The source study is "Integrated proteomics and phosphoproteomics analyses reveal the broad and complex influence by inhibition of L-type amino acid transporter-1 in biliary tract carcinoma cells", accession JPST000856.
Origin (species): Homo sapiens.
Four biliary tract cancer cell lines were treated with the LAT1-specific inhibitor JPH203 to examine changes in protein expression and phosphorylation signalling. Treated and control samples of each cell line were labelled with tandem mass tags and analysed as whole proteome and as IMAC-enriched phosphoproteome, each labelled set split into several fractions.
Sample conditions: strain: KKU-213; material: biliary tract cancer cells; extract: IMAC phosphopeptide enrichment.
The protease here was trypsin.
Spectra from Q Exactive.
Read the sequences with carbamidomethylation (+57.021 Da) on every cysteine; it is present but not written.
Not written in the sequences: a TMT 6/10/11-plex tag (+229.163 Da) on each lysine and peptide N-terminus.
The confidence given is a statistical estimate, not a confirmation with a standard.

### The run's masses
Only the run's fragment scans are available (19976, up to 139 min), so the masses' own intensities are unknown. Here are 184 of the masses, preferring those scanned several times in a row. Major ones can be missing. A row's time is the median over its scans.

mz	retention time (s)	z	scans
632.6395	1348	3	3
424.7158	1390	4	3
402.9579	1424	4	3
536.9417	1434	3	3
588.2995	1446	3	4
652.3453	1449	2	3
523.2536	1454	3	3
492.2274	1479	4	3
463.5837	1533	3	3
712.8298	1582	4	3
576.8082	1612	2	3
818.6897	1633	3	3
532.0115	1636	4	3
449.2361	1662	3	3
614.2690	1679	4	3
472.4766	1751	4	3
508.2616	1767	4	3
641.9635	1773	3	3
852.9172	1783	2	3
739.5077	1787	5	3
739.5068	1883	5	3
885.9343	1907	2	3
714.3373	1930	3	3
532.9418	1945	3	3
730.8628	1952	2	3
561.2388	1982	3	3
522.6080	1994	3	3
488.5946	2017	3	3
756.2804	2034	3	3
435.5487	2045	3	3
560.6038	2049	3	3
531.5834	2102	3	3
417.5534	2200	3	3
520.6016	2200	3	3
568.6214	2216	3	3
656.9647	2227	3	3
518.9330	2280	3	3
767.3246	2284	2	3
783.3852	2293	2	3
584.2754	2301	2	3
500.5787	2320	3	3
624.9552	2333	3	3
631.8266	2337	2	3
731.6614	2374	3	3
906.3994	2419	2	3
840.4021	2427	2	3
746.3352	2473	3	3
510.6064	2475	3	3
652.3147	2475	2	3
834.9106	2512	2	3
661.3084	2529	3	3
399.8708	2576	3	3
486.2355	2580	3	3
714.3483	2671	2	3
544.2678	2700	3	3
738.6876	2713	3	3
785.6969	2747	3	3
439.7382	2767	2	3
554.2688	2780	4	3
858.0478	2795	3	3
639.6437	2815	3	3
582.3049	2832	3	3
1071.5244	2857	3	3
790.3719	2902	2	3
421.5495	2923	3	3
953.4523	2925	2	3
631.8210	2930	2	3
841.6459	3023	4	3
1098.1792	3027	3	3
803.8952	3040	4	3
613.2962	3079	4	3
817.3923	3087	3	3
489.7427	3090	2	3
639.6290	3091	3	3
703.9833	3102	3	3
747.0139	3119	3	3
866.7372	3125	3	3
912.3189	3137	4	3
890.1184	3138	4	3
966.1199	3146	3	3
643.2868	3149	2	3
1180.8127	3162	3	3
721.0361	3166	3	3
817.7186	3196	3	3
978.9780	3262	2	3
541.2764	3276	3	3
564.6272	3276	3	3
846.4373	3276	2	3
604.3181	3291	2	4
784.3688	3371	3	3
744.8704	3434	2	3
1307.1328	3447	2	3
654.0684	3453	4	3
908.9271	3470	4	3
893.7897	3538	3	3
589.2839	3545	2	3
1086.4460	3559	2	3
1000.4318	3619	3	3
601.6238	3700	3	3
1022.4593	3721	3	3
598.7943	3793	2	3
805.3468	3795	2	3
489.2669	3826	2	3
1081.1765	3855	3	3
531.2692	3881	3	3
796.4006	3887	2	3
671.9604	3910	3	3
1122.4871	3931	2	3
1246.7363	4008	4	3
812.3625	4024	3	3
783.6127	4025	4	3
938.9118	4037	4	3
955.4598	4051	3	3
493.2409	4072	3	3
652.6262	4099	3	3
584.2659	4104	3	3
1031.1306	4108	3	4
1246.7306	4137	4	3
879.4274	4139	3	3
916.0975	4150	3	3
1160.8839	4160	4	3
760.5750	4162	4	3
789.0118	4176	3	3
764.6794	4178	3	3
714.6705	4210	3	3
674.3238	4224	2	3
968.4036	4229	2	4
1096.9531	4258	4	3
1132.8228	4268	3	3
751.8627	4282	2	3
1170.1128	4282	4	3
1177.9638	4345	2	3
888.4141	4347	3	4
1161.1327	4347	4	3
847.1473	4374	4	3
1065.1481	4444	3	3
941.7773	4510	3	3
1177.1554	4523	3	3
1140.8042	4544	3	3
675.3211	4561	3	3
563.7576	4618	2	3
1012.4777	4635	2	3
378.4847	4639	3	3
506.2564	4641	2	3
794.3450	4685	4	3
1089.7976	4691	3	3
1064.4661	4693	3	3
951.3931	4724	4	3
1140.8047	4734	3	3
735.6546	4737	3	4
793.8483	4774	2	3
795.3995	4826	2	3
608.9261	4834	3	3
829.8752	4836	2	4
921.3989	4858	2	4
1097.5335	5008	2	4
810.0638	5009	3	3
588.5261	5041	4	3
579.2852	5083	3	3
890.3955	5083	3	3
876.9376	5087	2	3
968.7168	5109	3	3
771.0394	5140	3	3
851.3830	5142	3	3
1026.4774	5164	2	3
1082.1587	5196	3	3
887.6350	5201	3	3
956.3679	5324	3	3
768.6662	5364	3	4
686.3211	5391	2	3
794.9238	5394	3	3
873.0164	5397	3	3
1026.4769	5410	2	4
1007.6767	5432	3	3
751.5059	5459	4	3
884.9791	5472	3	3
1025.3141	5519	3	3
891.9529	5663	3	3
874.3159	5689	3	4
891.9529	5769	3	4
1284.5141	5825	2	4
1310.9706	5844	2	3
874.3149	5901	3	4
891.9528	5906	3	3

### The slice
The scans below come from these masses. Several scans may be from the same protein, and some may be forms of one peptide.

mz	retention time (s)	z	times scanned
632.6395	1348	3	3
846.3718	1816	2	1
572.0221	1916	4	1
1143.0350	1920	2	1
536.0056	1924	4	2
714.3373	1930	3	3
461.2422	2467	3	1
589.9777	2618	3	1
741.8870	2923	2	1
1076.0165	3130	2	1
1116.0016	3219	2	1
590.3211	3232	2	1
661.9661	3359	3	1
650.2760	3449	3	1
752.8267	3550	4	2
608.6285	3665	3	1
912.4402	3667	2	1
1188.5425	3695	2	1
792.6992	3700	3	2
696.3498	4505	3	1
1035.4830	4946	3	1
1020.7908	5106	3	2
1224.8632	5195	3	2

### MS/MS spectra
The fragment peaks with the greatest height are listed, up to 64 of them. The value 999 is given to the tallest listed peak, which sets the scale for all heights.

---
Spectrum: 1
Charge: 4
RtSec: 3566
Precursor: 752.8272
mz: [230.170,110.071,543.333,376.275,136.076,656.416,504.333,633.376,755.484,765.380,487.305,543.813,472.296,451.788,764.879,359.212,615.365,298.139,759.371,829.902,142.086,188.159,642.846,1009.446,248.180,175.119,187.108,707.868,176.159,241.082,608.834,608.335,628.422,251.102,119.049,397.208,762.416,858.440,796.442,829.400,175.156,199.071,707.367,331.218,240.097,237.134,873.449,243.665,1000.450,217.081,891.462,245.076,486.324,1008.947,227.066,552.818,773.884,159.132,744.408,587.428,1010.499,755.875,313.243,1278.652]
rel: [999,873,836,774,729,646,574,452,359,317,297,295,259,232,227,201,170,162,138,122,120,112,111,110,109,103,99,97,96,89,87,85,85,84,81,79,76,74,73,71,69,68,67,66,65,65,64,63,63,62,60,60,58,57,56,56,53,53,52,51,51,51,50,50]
Putative peptide: KSLDS[+79.9663]DESEDEEDDY[+79.9663]QQK with an M+1 precursor (70%) / KSLDSDES[+79.9663]EDEEDDY[+79.9663]Q[+0.9840]QK (10%)
Assignments (best match):
  136.076 Y immonium
  230.170 cleaved tag
  376.275 y1
  451.788 b4^2+
  486.324 y2-H2O
  487.305 y2-NH3
  504.333 y2
  543.813 b6-H3PO4^2+
  587.428 b1
  608.335 b7-H3PO4^2+
  608.834 b7-H3PO4^2+ isotope
  615.365 y3-NH3
  773.884 b10-H3PO4^2+

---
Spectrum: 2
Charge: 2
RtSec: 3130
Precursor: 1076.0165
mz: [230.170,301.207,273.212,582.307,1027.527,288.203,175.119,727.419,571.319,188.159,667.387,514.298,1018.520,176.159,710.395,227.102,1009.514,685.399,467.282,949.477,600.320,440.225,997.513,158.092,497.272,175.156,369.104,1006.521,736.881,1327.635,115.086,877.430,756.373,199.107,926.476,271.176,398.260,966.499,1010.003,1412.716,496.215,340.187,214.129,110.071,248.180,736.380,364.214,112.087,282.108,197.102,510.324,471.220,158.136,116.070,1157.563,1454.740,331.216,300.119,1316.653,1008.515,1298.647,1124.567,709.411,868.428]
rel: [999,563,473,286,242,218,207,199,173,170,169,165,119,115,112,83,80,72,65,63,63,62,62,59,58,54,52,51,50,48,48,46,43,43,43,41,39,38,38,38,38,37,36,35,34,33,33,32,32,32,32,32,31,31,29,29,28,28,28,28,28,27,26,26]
Putative peptide: APS[+79.9663]DSSLGTPSDGRPELR (85%) / APSDS[+79.9663]SLGTPSDGRPELR (5%)
The doubt is over which residue is modified.
Assignments (best match):
  112.087 R-NH3 immonium
  158.092 y1-NH3
  175.119 y1
  199.107 internal-TP
  214.129 internal-GR
  227.102 internal-PE
  230.170 cleaved tag
  271.176 y2-NH3
  273.212 a1
  282.108 internal-PSD-H2O
  288.203 y2
  300.119 internal-PSD
  301.207 b1
  340.187 internal-PEL
  398.260 b2
  440.225 internal-GRPE
  467.282 b3-H3PO4
  497.272 y4-NH3
  514.298 y4
  582.307 b4-H3PO4
  709.411 y6-H2O
  710.395 y6-NH3
  727.419 y6
  736.380 y14^2+
  736.881 y14^2+ isotope
  756.373 b6-H3PO4
  926.476 b8-H3PO4
  1008.515 y9-H2O
  1009.514 y9-NH3
  1027.527 b9-H3PO4

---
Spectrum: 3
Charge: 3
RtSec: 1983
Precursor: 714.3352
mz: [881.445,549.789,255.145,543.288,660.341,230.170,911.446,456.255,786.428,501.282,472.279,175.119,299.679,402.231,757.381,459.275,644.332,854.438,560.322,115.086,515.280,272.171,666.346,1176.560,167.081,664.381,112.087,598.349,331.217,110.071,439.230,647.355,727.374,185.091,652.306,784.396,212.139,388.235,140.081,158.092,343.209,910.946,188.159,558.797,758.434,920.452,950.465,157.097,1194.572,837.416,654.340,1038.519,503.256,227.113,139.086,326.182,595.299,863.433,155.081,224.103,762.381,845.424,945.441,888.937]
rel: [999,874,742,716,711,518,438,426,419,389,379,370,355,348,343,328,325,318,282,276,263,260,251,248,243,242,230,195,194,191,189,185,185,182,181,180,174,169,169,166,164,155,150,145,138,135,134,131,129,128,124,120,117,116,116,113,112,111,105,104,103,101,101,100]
Putative peptide: RPDHS[+79.9663]GGSPSPPTSEPAR (45%) / RPDHSGGS[+79.9663]PSPPTSEPAR (45%)
The doubt is over which residue is modified.
Assignments (best match):
  110.071 H immonium
  112.087 R-NH3 immonium
  158.092 y1-NH3
  175.119 y1
  230.170 cleaved tag
  299.679 b3^2+
  326.182 y3-NH3
  343.209 y3
  503.256 b8-H3PO4^2+
  595.299 b10-H3PO4^2+
  598.349 b3
  757.381 y7
  837.416 y8-NH3
  854.438 y8
  1038.519 y10

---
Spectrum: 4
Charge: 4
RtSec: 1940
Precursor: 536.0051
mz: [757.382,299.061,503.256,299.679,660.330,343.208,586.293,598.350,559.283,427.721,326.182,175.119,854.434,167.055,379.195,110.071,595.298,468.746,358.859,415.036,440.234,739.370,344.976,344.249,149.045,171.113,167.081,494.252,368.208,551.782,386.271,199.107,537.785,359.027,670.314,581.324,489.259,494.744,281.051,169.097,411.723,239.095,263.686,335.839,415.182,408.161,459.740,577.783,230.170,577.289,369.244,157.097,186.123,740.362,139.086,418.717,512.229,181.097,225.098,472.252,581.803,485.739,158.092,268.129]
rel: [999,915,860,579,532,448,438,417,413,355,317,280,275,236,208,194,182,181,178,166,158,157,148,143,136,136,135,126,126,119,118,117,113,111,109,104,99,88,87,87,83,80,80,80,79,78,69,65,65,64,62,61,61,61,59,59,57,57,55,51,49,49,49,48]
Putative peptide: RPDHSGGS[+79.9663]PSPPTSEPAR (95%)
Assignments:
  110.071 H immonium
  158.092 y1-NH3
  169.097 internal-PA
  171.113 internal-PT-CO
  175.119 y1
  181.097 internal-PT-H2O
  199.107 internal-PT
  225.098 internal-HS
  230.170 cleaved tag
  299.679 b3^2+
  326.182 y3-NH3
  343.208 y3
  368.208 b4^2+
  379.195 y7^2+
  386.271 b1
  411.723 b5^2+
  415.182 internal-PTSE
  418.717 y8-H2O^2+
  427.721 y8^2+
  440.234 b6^2+
  459.740 b7-H2O^2+
  468.746 b7^2+
  472.252 y4
  503.256 b8-H3PO4^2+
  551.782 b9-H3PO4^2+
  559.283 y5
  581.324 b3-NH3
  595.298 b10-H3PO4^2+
  598.350 b3
  660.330 y6
  739.370 y7-H2O
  740.362 y7-NH3
  757.382 y7
  854.434 y8

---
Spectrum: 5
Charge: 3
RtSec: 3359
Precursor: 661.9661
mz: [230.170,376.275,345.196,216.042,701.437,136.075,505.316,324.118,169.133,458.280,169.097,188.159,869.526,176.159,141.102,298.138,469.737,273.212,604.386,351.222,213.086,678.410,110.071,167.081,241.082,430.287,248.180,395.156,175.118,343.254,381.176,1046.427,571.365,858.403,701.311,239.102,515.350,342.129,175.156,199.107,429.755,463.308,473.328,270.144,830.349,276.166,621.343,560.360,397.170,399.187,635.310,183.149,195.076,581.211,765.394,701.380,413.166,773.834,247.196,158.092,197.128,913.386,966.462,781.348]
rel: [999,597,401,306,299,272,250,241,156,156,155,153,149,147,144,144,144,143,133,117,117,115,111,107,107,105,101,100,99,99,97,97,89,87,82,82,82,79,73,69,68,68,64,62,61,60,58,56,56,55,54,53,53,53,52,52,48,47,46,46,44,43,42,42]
Putative peptide: DIY[+79.9663]ETDY[+79.9663]YRK (80%) / DIY[+79.9663]ETDYY[+79.9663]RK (10%) / DIY[+79.9663]ET[+79.9663]DYYRK (5%)
The doubt is over which residue is modified.
Assignments (best match):
  136.075 Y immonium
  216.042 Y(ph) immonium
  230.170 cleaved tag
  345.196 b1
  376.275 y1
  430.287 a2
  458.280 b2
  469.737 y4^2+
  515.350 y2-NH3
  678.410 y3-NH3
  701.311 b3
  830.349 b4
  913.386 b5-H2O
  1046.427 b6

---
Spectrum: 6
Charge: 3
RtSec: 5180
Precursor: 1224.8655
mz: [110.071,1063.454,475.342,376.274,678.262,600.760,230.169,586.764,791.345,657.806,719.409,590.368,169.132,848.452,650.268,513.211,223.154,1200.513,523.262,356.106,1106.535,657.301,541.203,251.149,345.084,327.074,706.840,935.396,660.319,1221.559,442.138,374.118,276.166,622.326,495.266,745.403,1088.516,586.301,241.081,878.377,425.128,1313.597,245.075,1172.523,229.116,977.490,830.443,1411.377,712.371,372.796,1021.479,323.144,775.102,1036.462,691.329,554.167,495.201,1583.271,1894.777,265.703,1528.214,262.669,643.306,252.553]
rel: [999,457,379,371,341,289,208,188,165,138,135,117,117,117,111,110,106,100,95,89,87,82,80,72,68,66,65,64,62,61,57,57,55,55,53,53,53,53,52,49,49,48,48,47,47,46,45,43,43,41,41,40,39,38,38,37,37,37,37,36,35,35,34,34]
Putative peptide: unassigned

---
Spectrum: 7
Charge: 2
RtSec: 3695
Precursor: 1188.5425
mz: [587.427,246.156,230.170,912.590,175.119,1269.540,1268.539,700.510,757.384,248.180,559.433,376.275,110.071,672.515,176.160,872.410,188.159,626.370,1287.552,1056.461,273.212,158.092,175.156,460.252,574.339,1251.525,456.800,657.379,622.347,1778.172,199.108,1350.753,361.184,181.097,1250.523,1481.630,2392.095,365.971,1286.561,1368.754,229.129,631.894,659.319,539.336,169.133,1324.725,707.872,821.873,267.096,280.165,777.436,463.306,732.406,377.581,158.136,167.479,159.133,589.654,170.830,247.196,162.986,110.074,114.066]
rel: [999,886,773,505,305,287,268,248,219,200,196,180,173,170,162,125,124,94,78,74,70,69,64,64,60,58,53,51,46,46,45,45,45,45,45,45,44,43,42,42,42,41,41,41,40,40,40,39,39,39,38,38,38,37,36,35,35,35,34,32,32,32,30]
Putative peptide: KIPDPDS[+79.9663]DDVS[+79.9663]EVDAR (99%)
Assignments:
  158.092 y1-NH3
  175.119 y1
  229.129 y2-NH3
  230.170 cleaved tag
  246.156 y2
  361.184 y3
  460.252 y4
  559.433 a1
  587.427 b1
  672.515 a2
  700.510 b2
  757.384 y7-H3PO4
  872.410 y8-H3PO4
  912.590 b4

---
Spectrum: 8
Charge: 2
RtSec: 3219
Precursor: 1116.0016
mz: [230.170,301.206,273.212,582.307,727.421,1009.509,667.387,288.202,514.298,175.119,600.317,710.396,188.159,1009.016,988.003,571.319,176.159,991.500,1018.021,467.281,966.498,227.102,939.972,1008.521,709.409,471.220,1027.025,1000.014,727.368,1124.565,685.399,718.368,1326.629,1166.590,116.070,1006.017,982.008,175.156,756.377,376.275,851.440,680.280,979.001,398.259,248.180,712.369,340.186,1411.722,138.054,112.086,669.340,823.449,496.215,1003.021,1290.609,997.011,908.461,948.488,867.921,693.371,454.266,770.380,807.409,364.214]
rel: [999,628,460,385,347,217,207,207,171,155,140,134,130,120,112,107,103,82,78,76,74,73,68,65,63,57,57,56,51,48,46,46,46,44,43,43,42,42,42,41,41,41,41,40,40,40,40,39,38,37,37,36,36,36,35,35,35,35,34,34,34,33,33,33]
Against scan 2, this peptide measures about 79.97 Da heavier. The peaks in common include scan 2's b1, b2, y1, y2, y4 and y6.
Putative peptide: APS[+79.9663]DSSLGT[+79.9663]PSDGRPELR (85%)
Assignments:
  112.086 R-NH3 immonium
  175.119 y1
  227.102 internal-PE
  230.170 cleaved tag
  273.212 a1
  288.202 y2
  301.206 b1
  340.186 internal-PEL
  398.259 b2
  467.281 b3-H3PO4
  514.298 y4
  582.307 b4-H3PO4
  669.340 b5-H3PO4
  680.280 b4
  709.409 y6-H2O
  710.396 y6-NH3
  727.368 y14-H3PO4^2+
  727.421 y6
  756.377 b6-H3PO4
  1008.521 y9-H2O
  1009.509 y9-NH3
  1166.590 y11-H3PO4

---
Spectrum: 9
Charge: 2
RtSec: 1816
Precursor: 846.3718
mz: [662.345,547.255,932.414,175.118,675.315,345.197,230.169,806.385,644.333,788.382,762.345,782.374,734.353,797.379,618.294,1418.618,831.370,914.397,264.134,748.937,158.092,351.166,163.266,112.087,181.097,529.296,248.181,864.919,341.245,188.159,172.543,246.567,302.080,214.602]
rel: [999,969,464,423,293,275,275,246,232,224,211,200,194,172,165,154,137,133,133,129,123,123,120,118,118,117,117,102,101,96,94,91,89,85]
Putative peptide: DSDAGSST[+79.9663]PTTSTR (80%) / DSDAGSS[+79.9663]TPTTSTR (15%)
The doubt is over which residue is modified.
Assignments (best match):
  112.087 R-NH3 immonium
  158.092 y1-NH3
  175.118 y1
  230.169 cleaved tag
  345.197 b1
  547.255 b3
  618.294 b4
  644.333 y6-H2O
  662.345 y6
  675.315 b5
  734.353 a6
  762.345 b6
  797.379 precursor-H3PO4^2+
  831.370 b7-H2O
  932.414 b8-H3PO4

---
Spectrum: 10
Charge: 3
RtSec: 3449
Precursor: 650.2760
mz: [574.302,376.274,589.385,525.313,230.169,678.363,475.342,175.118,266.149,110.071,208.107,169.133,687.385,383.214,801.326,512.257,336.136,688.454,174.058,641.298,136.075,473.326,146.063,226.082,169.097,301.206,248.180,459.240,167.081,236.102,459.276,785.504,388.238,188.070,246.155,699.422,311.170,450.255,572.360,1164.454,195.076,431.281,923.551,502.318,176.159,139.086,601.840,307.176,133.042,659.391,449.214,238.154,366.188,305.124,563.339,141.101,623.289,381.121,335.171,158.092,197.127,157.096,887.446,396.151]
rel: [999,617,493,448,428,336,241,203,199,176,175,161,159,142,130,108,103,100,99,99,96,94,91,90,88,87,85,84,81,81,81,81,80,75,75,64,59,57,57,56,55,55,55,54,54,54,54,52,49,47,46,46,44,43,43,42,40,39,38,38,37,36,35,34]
Putative peptide: ASADLMS[+79.9663]YCEEHAR (90%) / ASADLMSY[+79.9663]CEEHAR (5%)
The doubt is over which residue is modified.
Assignments (best match):
  110.071 H immonium
  133.042 C(cam) immonium
  136.075 Y immonium
  158.092 y1-NH3
  175.118 y1
  230.169 cleaved tag
  246.155 y2
  301.206 b1
  366.188 y3-NH3
  383.214 y3
  388.238 b2
  396.151 internal-EEH
  431.281 a3
  459.276 b3
  512.257 y4
  574.302 b4
  623.289 y5-H2O
  641.298 y5
  659.391 a5
  687.385 b5
  801.326 y6
  887.446 b7-H3PO4
  1164.454 y9-H3PO4

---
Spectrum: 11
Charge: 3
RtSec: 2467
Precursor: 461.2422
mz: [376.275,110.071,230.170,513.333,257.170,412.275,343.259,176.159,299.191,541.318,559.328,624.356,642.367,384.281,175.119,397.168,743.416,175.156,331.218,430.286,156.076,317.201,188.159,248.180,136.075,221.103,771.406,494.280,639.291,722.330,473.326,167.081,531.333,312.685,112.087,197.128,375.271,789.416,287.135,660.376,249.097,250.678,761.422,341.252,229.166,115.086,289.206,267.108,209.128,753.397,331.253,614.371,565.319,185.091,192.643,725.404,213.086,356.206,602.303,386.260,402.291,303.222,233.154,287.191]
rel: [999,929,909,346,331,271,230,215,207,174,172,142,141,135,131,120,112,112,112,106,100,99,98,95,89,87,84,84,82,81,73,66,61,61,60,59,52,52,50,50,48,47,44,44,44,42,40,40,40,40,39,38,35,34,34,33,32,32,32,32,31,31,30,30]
Putative peptide: S[+79.9663]LETEHK (98%)
Assignments:
  110.071 H immonium
  230.170 cleaved tag
  249.097 internal-EH-H2O
  257.170 y2^2+
  267.108 internal-EH
  312.685 y3-H2O^2+
  376.275 y1
  397.168 b1
  412.275 b2-H3PO4
  513.333 y2
  541.318 b3-H3PO4
  639.291 b3
  722.330 b4-H2O
  743.416 y4
  771.406 b5-H3PO4

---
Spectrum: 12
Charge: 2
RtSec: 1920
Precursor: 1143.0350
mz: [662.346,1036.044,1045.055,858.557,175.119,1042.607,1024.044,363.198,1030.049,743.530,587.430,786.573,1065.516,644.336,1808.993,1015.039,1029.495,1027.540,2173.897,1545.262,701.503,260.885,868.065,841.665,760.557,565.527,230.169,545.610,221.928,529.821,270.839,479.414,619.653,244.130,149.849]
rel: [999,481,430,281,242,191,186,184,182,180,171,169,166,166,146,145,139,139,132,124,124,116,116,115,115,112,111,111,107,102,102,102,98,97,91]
Putative peptide: KRDS[+79.9663]DAGSST[+79.9663]PTTSTR (70%)
Assignments:
  175.119 y1
  230.169 cleaved tag
  363.198 y3
  587.430 b1
  644.336 y6-H2O
  662.346 y6
  743.530 b2
  858.557 b3
  1042.607 b5-H3PO4

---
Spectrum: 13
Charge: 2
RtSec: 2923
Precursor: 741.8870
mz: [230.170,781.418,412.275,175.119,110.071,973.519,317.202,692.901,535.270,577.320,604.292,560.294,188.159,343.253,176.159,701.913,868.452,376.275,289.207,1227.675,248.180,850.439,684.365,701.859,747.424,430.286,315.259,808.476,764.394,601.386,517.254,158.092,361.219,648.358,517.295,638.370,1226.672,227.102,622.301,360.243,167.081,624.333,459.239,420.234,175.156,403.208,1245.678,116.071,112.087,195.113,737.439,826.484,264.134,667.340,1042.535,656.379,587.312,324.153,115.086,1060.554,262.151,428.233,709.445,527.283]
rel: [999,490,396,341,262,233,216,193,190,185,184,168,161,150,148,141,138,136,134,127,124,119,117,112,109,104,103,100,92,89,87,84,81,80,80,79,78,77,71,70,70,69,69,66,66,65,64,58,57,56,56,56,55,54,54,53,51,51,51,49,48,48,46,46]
Putative peptide: LS[+79.9663]PEVAPPAHR (99%)
Assignments:
  110.071 H immonium
  112.087 R-NH3 immonium
  158.092 y1-NH3
  175.119 y1
  230.170 cleaved tag
  315.259 a1
  343.253 b1
  403.208 internal-PPAH
  412.275 b2-H3PO4
  560.294 y5-NH3
  577.320 y5
  638.370 b4-H3PO4
  648.358 y6
  692.901 precursor-H3PO4^2+
  737.439 b5-H3PO4
  747.424 y7
  808.476 b6-H3PO4
  973.519 y9
  1042.535 y10-H3PO4

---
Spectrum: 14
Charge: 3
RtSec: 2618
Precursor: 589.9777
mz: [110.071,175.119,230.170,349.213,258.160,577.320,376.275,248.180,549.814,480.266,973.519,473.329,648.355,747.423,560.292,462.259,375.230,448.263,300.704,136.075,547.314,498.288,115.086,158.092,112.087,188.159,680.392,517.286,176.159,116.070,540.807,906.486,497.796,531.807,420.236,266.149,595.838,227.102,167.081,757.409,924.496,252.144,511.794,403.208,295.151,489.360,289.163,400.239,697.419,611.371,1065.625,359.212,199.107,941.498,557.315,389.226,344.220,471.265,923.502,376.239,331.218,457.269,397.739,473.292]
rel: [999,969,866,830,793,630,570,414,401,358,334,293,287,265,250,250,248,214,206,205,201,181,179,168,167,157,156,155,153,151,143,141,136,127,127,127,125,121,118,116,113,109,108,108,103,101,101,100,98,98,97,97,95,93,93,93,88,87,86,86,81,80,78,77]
Against scan 13, the neutral mass is about 285.15 Da heavier. The peaks in common include scan 13's y1, y5, y6, y7 and y9.
Putative peptide: ERLS[+79.9663]PEVAPPAHR (99%)
Assignments:
  110.071 H immonium
  112.087 R-NH3 immonium
  158.092 y1-NH3
  175.119 y1
  199.107 internal-PE-CO
  227.102 internal-PE
  230.170 cleaved tag
  258.160 b2^2+
  266.149 internal-APP
  289.163 y5^2+
  295.151 y2-NH3
  331.218 a1
  349.213 b4-H3PO4^2+
  359.212 b1
  397.739 b5-H3PO4^2+
  403.208 internal-PPAH
  462.259 b6-H3PO4^2+
  480.266 y4
  498.288 b2-NH3
  511.794 b7-H3PO4^2+
  547.314 b8-H3PO4^2+
  557.315 precursor-H3PO4^3+
  560.292 y5-NH3
  577.320 y5
  595.838 b9-H3PO4^2+
  611.371 b3-NH3
  648.355 y6
  697.419 b4-H3PO4
  747.423 y7
  973.519 y9

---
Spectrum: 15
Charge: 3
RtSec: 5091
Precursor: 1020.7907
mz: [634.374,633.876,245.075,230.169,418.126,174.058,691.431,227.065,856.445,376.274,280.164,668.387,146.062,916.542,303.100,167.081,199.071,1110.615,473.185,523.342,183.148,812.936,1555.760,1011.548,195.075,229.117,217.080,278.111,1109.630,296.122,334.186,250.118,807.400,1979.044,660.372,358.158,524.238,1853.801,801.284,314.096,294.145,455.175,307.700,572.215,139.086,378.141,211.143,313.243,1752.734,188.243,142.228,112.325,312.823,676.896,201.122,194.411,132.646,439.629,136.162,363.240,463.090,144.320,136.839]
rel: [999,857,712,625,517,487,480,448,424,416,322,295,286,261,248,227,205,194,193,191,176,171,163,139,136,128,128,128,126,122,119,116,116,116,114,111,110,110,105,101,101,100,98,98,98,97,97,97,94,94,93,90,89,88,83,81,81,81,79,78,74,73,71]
Putative peptide: unidentified

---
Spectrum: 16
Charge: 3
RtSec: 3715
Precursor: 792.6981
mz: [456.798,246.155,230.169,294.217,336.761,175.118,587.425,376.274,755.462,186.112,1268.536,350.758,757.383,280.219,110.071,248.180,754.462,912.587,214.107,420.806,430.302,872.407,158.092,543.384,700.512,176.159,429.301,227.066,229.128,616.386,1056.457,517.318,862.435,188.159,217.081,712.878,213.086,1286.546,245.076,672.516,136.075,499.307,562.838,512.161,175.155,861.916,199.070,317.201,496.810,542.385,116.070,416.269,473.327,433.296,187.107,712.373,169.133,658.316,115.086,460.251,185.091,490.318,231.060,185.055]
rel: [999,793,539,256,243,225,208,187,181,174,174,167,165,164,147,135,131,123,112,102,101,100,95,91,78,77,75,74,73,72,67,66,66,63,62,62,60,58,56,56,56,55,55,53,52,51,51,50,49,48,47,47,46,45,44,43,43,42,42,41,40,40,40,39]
The same neutral mass as scan 7, at another charge and at about the same time. Recurring here: that scan's b1, b2, b4, y1, y2 and y4.
Putative peptide: KIPDPDS[+79.9663]DDVS[+79.9663]EVDAR (99%)
Assignments:
  158.092 y1-NH3
  175.118 y1
  185.091 internal-PD-CO
  213.086 internal-PD
  229.128 y2-NH3
  230.169 cleaved tag
  231.060 internal-DD
  246.155 y2
  294.217 b1^2+
  350.758 b2^2+
  456.798 b4^2+
  460.251 y4
  496.810 b5-NH3^2+
  562.838 b6^2+
  587.425 b1
  658.316 y6-H3PO4
  672.516 a2
  700.512 b2
  712.373 b9-H3PO4^2+
  712.878 b9-H3PO4^2+ isotope
  757.383 y7-H3PO4
  872.407 y8-H3PO4
  912.587 b4

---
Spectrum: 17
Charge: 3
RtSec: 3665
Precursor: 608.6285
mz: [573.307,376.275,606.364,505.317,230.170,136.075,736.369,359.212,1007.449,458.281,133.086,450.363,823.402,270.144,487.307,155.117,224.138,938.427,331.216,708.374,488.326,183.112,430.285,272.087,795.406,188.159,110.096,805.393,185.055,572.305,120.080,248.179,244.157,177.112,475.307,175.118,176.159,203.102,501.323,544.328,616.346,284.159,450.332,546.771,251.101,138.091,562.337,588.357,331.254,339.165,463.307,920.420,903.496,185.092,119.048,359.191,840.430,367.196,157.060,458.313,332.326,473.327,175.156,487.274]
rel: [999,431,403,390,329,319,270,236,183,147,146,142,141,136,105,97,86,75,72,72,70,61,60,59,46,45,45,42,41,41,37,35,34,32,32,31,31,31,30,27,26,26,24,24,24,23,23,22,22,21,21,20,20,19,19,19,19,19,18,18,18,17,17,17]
Putative peptide: EVDYSDS[+79.9663]LTEK (99%)
Assignments:
  136.075 Y immonium
  230.170 cleaved tag
  244.157 y2-H2O^2+
  251.101 internal-YS
  331.216 a1
  359.212 b1
  376.275 y1
  430.285 a2
  458.281 b2
  487.307 y2-H2O
  505.317 y2
  573.307 b3
  588.357 y3-H2O
  606.364 y3
  708.374 a4
  736.369 b4
  795.406 a5
  805.393 b5-H2O
  823.402 b5
  903.496 y6-H3PO4
  920.420 b6-H2O
  938.427 b6
  1007.449 b7-H3PO4

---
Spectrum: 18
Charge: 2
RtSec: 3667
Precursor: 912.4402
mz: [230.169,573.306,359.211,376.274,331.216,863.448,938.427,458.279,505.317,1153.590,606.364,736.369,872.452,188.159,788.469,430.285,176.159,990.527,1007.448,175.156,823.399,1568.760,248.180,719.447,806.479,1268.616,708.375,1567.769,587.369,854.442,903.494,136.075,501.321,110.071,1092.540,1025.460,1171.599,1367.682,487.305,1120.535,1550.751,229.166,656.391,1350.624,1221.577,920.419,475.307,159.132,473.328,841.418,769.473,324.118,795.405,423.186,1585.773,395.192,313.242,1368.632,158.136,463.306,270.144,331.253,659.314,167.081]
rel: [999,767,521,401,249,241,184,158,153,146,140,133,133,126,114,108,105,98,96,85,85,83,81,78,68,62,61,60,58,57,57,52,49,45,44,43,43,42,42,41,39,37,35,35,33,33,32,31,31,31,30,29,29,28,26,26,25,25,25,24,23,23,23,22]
Same neutral mass as scan 17, in a different charge state and at about the same time. Recurring here: scan 17's b2, b3, b4, b5, b6, y1, y2 and y3.
Putative peptide: EVDYSDS[+79.9663]LTEK (99%)
Assignments:
  136.075 Y immonium
  230.169 cleaved tag
  331.216 a1
  359.211 b1
  376.274 y1
  430.285 a2
  458.279 b2
  487.305 y2-H2O
  505.317 y2
  573.306 b3
  606.364 y3
  708.375 a4
  719.447 y4
  736.369 b4
  788.469 y5-H3PO4
  795.405 a5
  823.399 b5
  863.448 precursor-H3PO4^2+
  903.494 y6-H3PO4
  920.419 b6-H2O
  938.427 b6
  990.527 y7-H3PO4
  1007.448 b7-H3PO4
  1120.535 b8-H3PO4
  1153.590 y8-H3PO4
  1221.577 b9-H3PO4
  1268.616 y9-H3PO4
  1350.624 b10-H3PO4
  1367.682 y10-H3PO4

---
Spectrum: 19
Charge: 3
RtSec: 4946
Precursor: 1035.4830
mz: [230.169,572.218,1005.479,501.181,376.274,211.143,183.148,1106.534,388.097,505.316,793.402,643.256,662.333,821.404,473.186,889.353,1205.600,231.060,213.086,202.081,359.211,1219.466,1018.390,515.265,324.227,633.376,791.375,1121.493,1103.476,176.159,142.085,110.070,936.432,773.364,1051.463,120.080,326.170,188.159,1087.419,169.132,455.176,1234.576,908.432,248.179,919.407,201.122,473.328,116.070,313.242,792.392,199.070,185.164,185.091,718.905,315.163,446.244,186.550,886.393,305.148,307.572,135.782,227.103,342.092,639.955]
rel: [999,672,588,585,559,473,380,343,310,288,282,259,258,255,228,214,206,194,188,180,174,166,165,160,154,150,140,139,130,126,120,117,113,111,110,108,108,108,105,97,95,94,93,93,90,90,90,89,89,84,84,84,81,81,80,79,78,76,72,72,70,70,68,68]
Putative peptide: ESS[+79.9663]FEESNIEDPLIVTPDCQEK (95%)
Assignments:
  120.080 F immonium
  230.169 cleaved tag
  315.163 internal-SNI
  324.227 internal-PLI
  326.170 internal-DPL
  359.211 b1
  376.274 y1
  446.244 b2
  505.316 y2
  515.265 b3-H3PO4
  633.376 y3
  662.333 b4-H3PO4
  791.375 b5-H3PO4
  793.402 y4
  889.353 b5
  908.432 y5
  1005.479 y6
  1018.390 b6
  1087.419 b7-H2O
  1106.534 y7
  1121.493 b8-H3PO4
  1205.600 y8
  1219.466 b8
  1234.576 b9-H3PO4

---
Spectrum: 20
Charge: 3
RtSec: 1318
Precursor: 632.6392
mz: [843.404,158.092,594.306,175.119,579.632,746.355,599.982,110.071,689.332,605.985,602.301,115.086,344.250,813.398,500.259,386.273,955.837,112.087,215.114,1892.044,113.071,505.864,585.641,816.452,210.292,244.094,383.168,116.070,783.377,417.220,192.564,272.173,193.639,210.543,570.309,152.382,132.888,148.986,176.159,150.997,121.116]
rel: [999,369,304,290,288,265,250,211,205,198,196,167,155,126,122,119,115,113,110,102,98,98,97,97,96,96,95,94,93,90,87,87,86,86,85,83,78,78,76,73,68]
Putative peptide: RT[+79.9663]SNERPGSGQGQGR (50%) / RTS[+79.9663]NERPGSGQGQGR (50%)
The doubt is over which residue is modified.
Assignments (best match):
  112.087 R-NH3 immonium
  158.092 y1-NH3
  175.119 y1
  193.639 b1^2+
  215.114 y2-NH3
  244.094 internal-NE
  386.273 b1
  417.220 y4
  500.259 y10^2+
  599.982 precursor-H3PO4^3+
  602.301 y6
  689.332 y7
  746.355 y8
  843.404 y9

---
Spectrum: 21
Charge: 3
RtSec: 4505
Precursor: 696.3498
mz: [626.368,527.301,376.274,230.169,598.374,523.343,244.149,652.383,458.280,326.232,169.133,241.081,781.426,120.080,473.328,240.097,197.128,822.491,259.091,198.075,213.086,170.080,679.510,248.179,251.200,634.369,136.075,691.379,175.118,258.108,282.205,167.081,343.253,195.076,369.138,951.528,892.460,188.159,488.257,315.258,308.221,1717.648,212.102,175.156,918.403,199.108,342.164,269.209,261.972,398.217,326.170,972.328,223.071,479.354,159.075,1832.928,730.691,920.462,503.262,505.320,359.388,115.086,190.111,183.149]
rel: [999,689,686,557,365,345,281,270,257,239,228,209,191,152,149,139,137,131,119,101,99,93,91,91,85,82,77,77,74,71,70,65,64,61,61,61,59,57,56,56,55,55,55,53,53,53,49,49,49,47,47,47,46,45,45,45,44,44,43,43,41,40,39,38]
Putative peptide: LDS[+79.9663]VPVEEQEEFK (99%)
Assignments:
  120.080 F immonium
  169.133 internal-VP-CO
  197.128 internal-VP
  230.169 cleaved tag
  240.097 internal-EQ-H2O
  241.081 internal-EE-H2O
  258.108 internal-EQ
  259.091 internal-EE
  315.258 a1
  326.170 internal-PVE
  343.253 b1
  376.274 y1
  458.280 b2
  488.257 y10^3+
  523.343 y2
  527.301 b3-H3PO4
  626.368 b4-H3PO4
  634.369 y3-H2O
  652.383 y3
  781.426 y4
  822.491 b6-H3PO4
  892.460 y5-NH3
  920.462 b6
  951.528 b7-H3PO4

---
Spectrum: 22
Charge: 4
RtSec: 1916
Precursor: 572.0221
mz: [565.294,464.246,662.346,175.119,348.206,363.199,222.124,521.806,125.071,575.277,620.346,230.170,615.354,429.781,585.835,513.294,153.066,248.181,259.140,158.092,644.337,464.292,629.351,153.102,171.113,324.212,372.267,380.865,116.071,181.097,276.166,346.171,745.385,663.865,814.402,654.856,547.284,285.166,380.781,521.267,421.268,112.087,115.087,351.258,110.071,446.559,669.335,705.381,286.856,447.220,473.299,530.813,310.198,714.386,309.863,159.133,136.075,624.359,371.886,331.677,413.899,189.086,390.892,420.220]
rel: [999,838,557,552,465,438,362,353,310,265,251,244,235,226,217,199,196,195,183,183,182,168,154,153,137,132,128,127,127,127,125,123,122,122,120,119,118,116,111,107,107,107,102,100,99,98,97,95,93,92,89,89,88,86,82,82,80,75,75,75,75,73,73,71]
Putative peptide: KRDS[+79.9663]DAGSST[+79.9663]PTTSTR (85%) / KRDSDAGS[+79.9663]ST[+79.9663]PTTSTR (5%)
The doubt is over which residue is modified.
Assignments (best match):
  112.087 R-NH3 immonium
  158.092 y1-NH3
  175.119 y1
  189.086 internal-TS
  230.170 cleaved tag
  259.140 y2-NH3
  276.166 y2
  286.856 b3^3+
  331.677 y6^2+
  346.171 y3-NH3
  363.199 y3
  372.267 b2^2+
  380.865 b5^3+
  421.268 b3-NH3^2+
  429.781 b3^2+
  447.220 y4-NH3
  464.246 y4
  464.292 b4-H3PO4^2+
  521.806 b5-H3PO4^2+
  547.284 y5-H2O
  565.294 y5
  585.835 b7-H3PO4^2+
  629.351 b8-H3PO4^2+
  644.337 y6-H2O
  662.346 y6
  669.335 b8-H2O^2+
  745.385 y7-H3PO4

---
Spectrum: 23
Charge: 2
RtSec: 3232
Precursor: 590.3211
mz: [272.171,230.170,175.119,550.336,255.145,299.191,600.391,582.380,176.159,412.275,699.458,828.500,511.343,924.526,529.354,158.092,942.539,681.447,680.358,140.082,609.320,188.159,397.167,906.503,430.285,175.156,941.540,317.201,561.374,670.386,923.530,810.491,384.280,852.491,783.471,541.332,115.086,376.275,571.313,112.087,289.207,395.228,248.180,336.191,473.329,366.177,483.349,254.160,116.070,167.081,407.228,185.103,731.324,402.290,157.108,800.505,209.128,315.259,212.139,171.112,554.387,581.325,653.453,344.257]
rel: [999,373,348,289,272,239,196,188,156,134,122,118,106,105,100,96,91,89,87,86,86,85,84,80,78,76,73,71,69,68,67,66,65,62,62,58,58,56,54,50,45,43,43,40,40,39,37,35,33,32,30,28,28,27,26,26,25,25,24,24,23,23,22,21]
Putative peptide: S[+79.9663]IVAVEPR (99%)
Assignments:
  112.087 R-NH3 immonium
  157.108 y1-H2O
  158.092 y1-NH3
  171.112 internal-VA
  175.119 y1
  230.170 cleaved tag
  254.160 y2-H2O
  255.145 y2-NH3
  272.171 y2
  397.167 b1
  412.275 b2-H3PO4
  511.343 b3-H3PO4
  541.332 precursor-H3PO4^2+
  571.313 y5
  582.380 b4-H3PO4
  609.320 b3
  670.386 y6
  680.358 b4
  681.447 b5-H3PO4
  783.471 y7
  810.491 b6-H3PO4

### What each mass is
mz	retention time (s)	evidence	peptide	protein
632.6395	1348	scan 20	RT[+79.9663]SNERPGSGQGQGR (site uncertain)	SNIP1
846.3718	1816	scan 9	DSDAGSST[+79.9663]PTTSTR (site uncertain)	SMARCA4
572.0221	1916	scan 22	KRDS[+79.9663]DAGSST[+79.9663]PTTSTR (site uncertain)	SMARCA4
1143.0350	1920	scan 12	KRDS[+79.9663]DAGSST[+79.9663]PTTSTR (uncertain)	SMARCA4, if the peptide is right
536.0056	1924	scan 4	RPDHSGGS[+79.9663]PSPPTSEPAR	SNIP1
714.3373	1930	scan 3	RPDHS[+79.9663]GGSPSPPTSEPAR (site uncertain)	SNIP1
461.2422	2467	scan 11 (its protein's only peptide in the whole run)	S[+79.9663]LETEHK	RPN1 (rests on one peptide)
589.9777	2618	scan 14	ERLS[+79.9663]PEVAPPAHR	SNIP1
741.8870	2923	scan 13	LS[+79.9663]PEVAPPAHR	SNIP1
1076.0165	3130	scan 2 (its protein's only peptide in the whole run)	APS[+79.9663]DSSLGTPSDGRPELR (site uncertain)	TRIP10 (rests on one peptide)
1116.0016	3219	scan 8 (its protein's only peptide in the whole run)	APS[+79.9663]DSSLGT[+79.9663]PSDGRPELR	TRIP10 (rests on one peptide)
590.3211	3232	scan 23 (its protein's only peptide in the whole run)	S[+79.9663]IVAVEPR	ZMYM4 (rests on one peptide)
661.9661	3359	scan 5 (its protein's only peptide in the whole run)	DIY[+79.9663]ETDY[+79.9663]YRK (site uncertain)	INSR (or a close relative) (rests on one peptide)
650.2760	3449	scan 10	ASADLMS[+79.9663]YCEEHAR (site uncertain)	GNG12
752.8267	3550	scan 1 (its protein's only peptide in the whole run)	KSLDS[+79.9663]DESEDEEDDY[+79.9663]QQK with an M+1 precursor (modification uncertain)	PDAP1 (rests on one peptide)
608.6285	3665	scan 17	EVDYSDS[+79.9663]LTEK	SMARCA4
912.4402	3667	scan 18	EVDYSDS[+79.9663]LTEK	SMARCA4
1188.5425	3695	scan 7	KIPDPDS[+79.9663]DDVS[+79.9663]EVDAR	SMARCA4
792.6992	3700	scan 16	KIPDPDS[+79.9663]DDVS[+79.9663]EVDAR	SMARCA4
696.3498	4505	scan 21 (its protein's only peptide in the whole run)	LDS[+79.9663]VPVEEQEEFK	NUF2 (rests on one peptide)
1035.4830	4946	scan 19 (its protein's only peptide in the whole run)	ESS[+79.9663]FEESNIEDPLIVTPDCQEK	MASTL (rests on one peptide)
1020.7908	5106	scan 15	unknown	-
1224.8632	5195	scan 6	unknown	-

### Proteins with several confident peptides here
- Scans 3, 4, 13, 14 and 20: 4 peptides of Smad nuclear-interacting protein 1 (SNIP1, Q8TAD8). These scans cover residues 32-62 and 151-165 of its 396 residues.
- Scans 7, 9, 16, 17, 18 and 22: 4 peptides of SWI/SNF-related matrix-associated actin-dependent regulator of chromatin subfamily A member 4 (SMARCA4, P51532). These scans cover residues 689-704, 1376-1386 and 1414-1429 of its 1647 residues. Scan 12 may belong here too.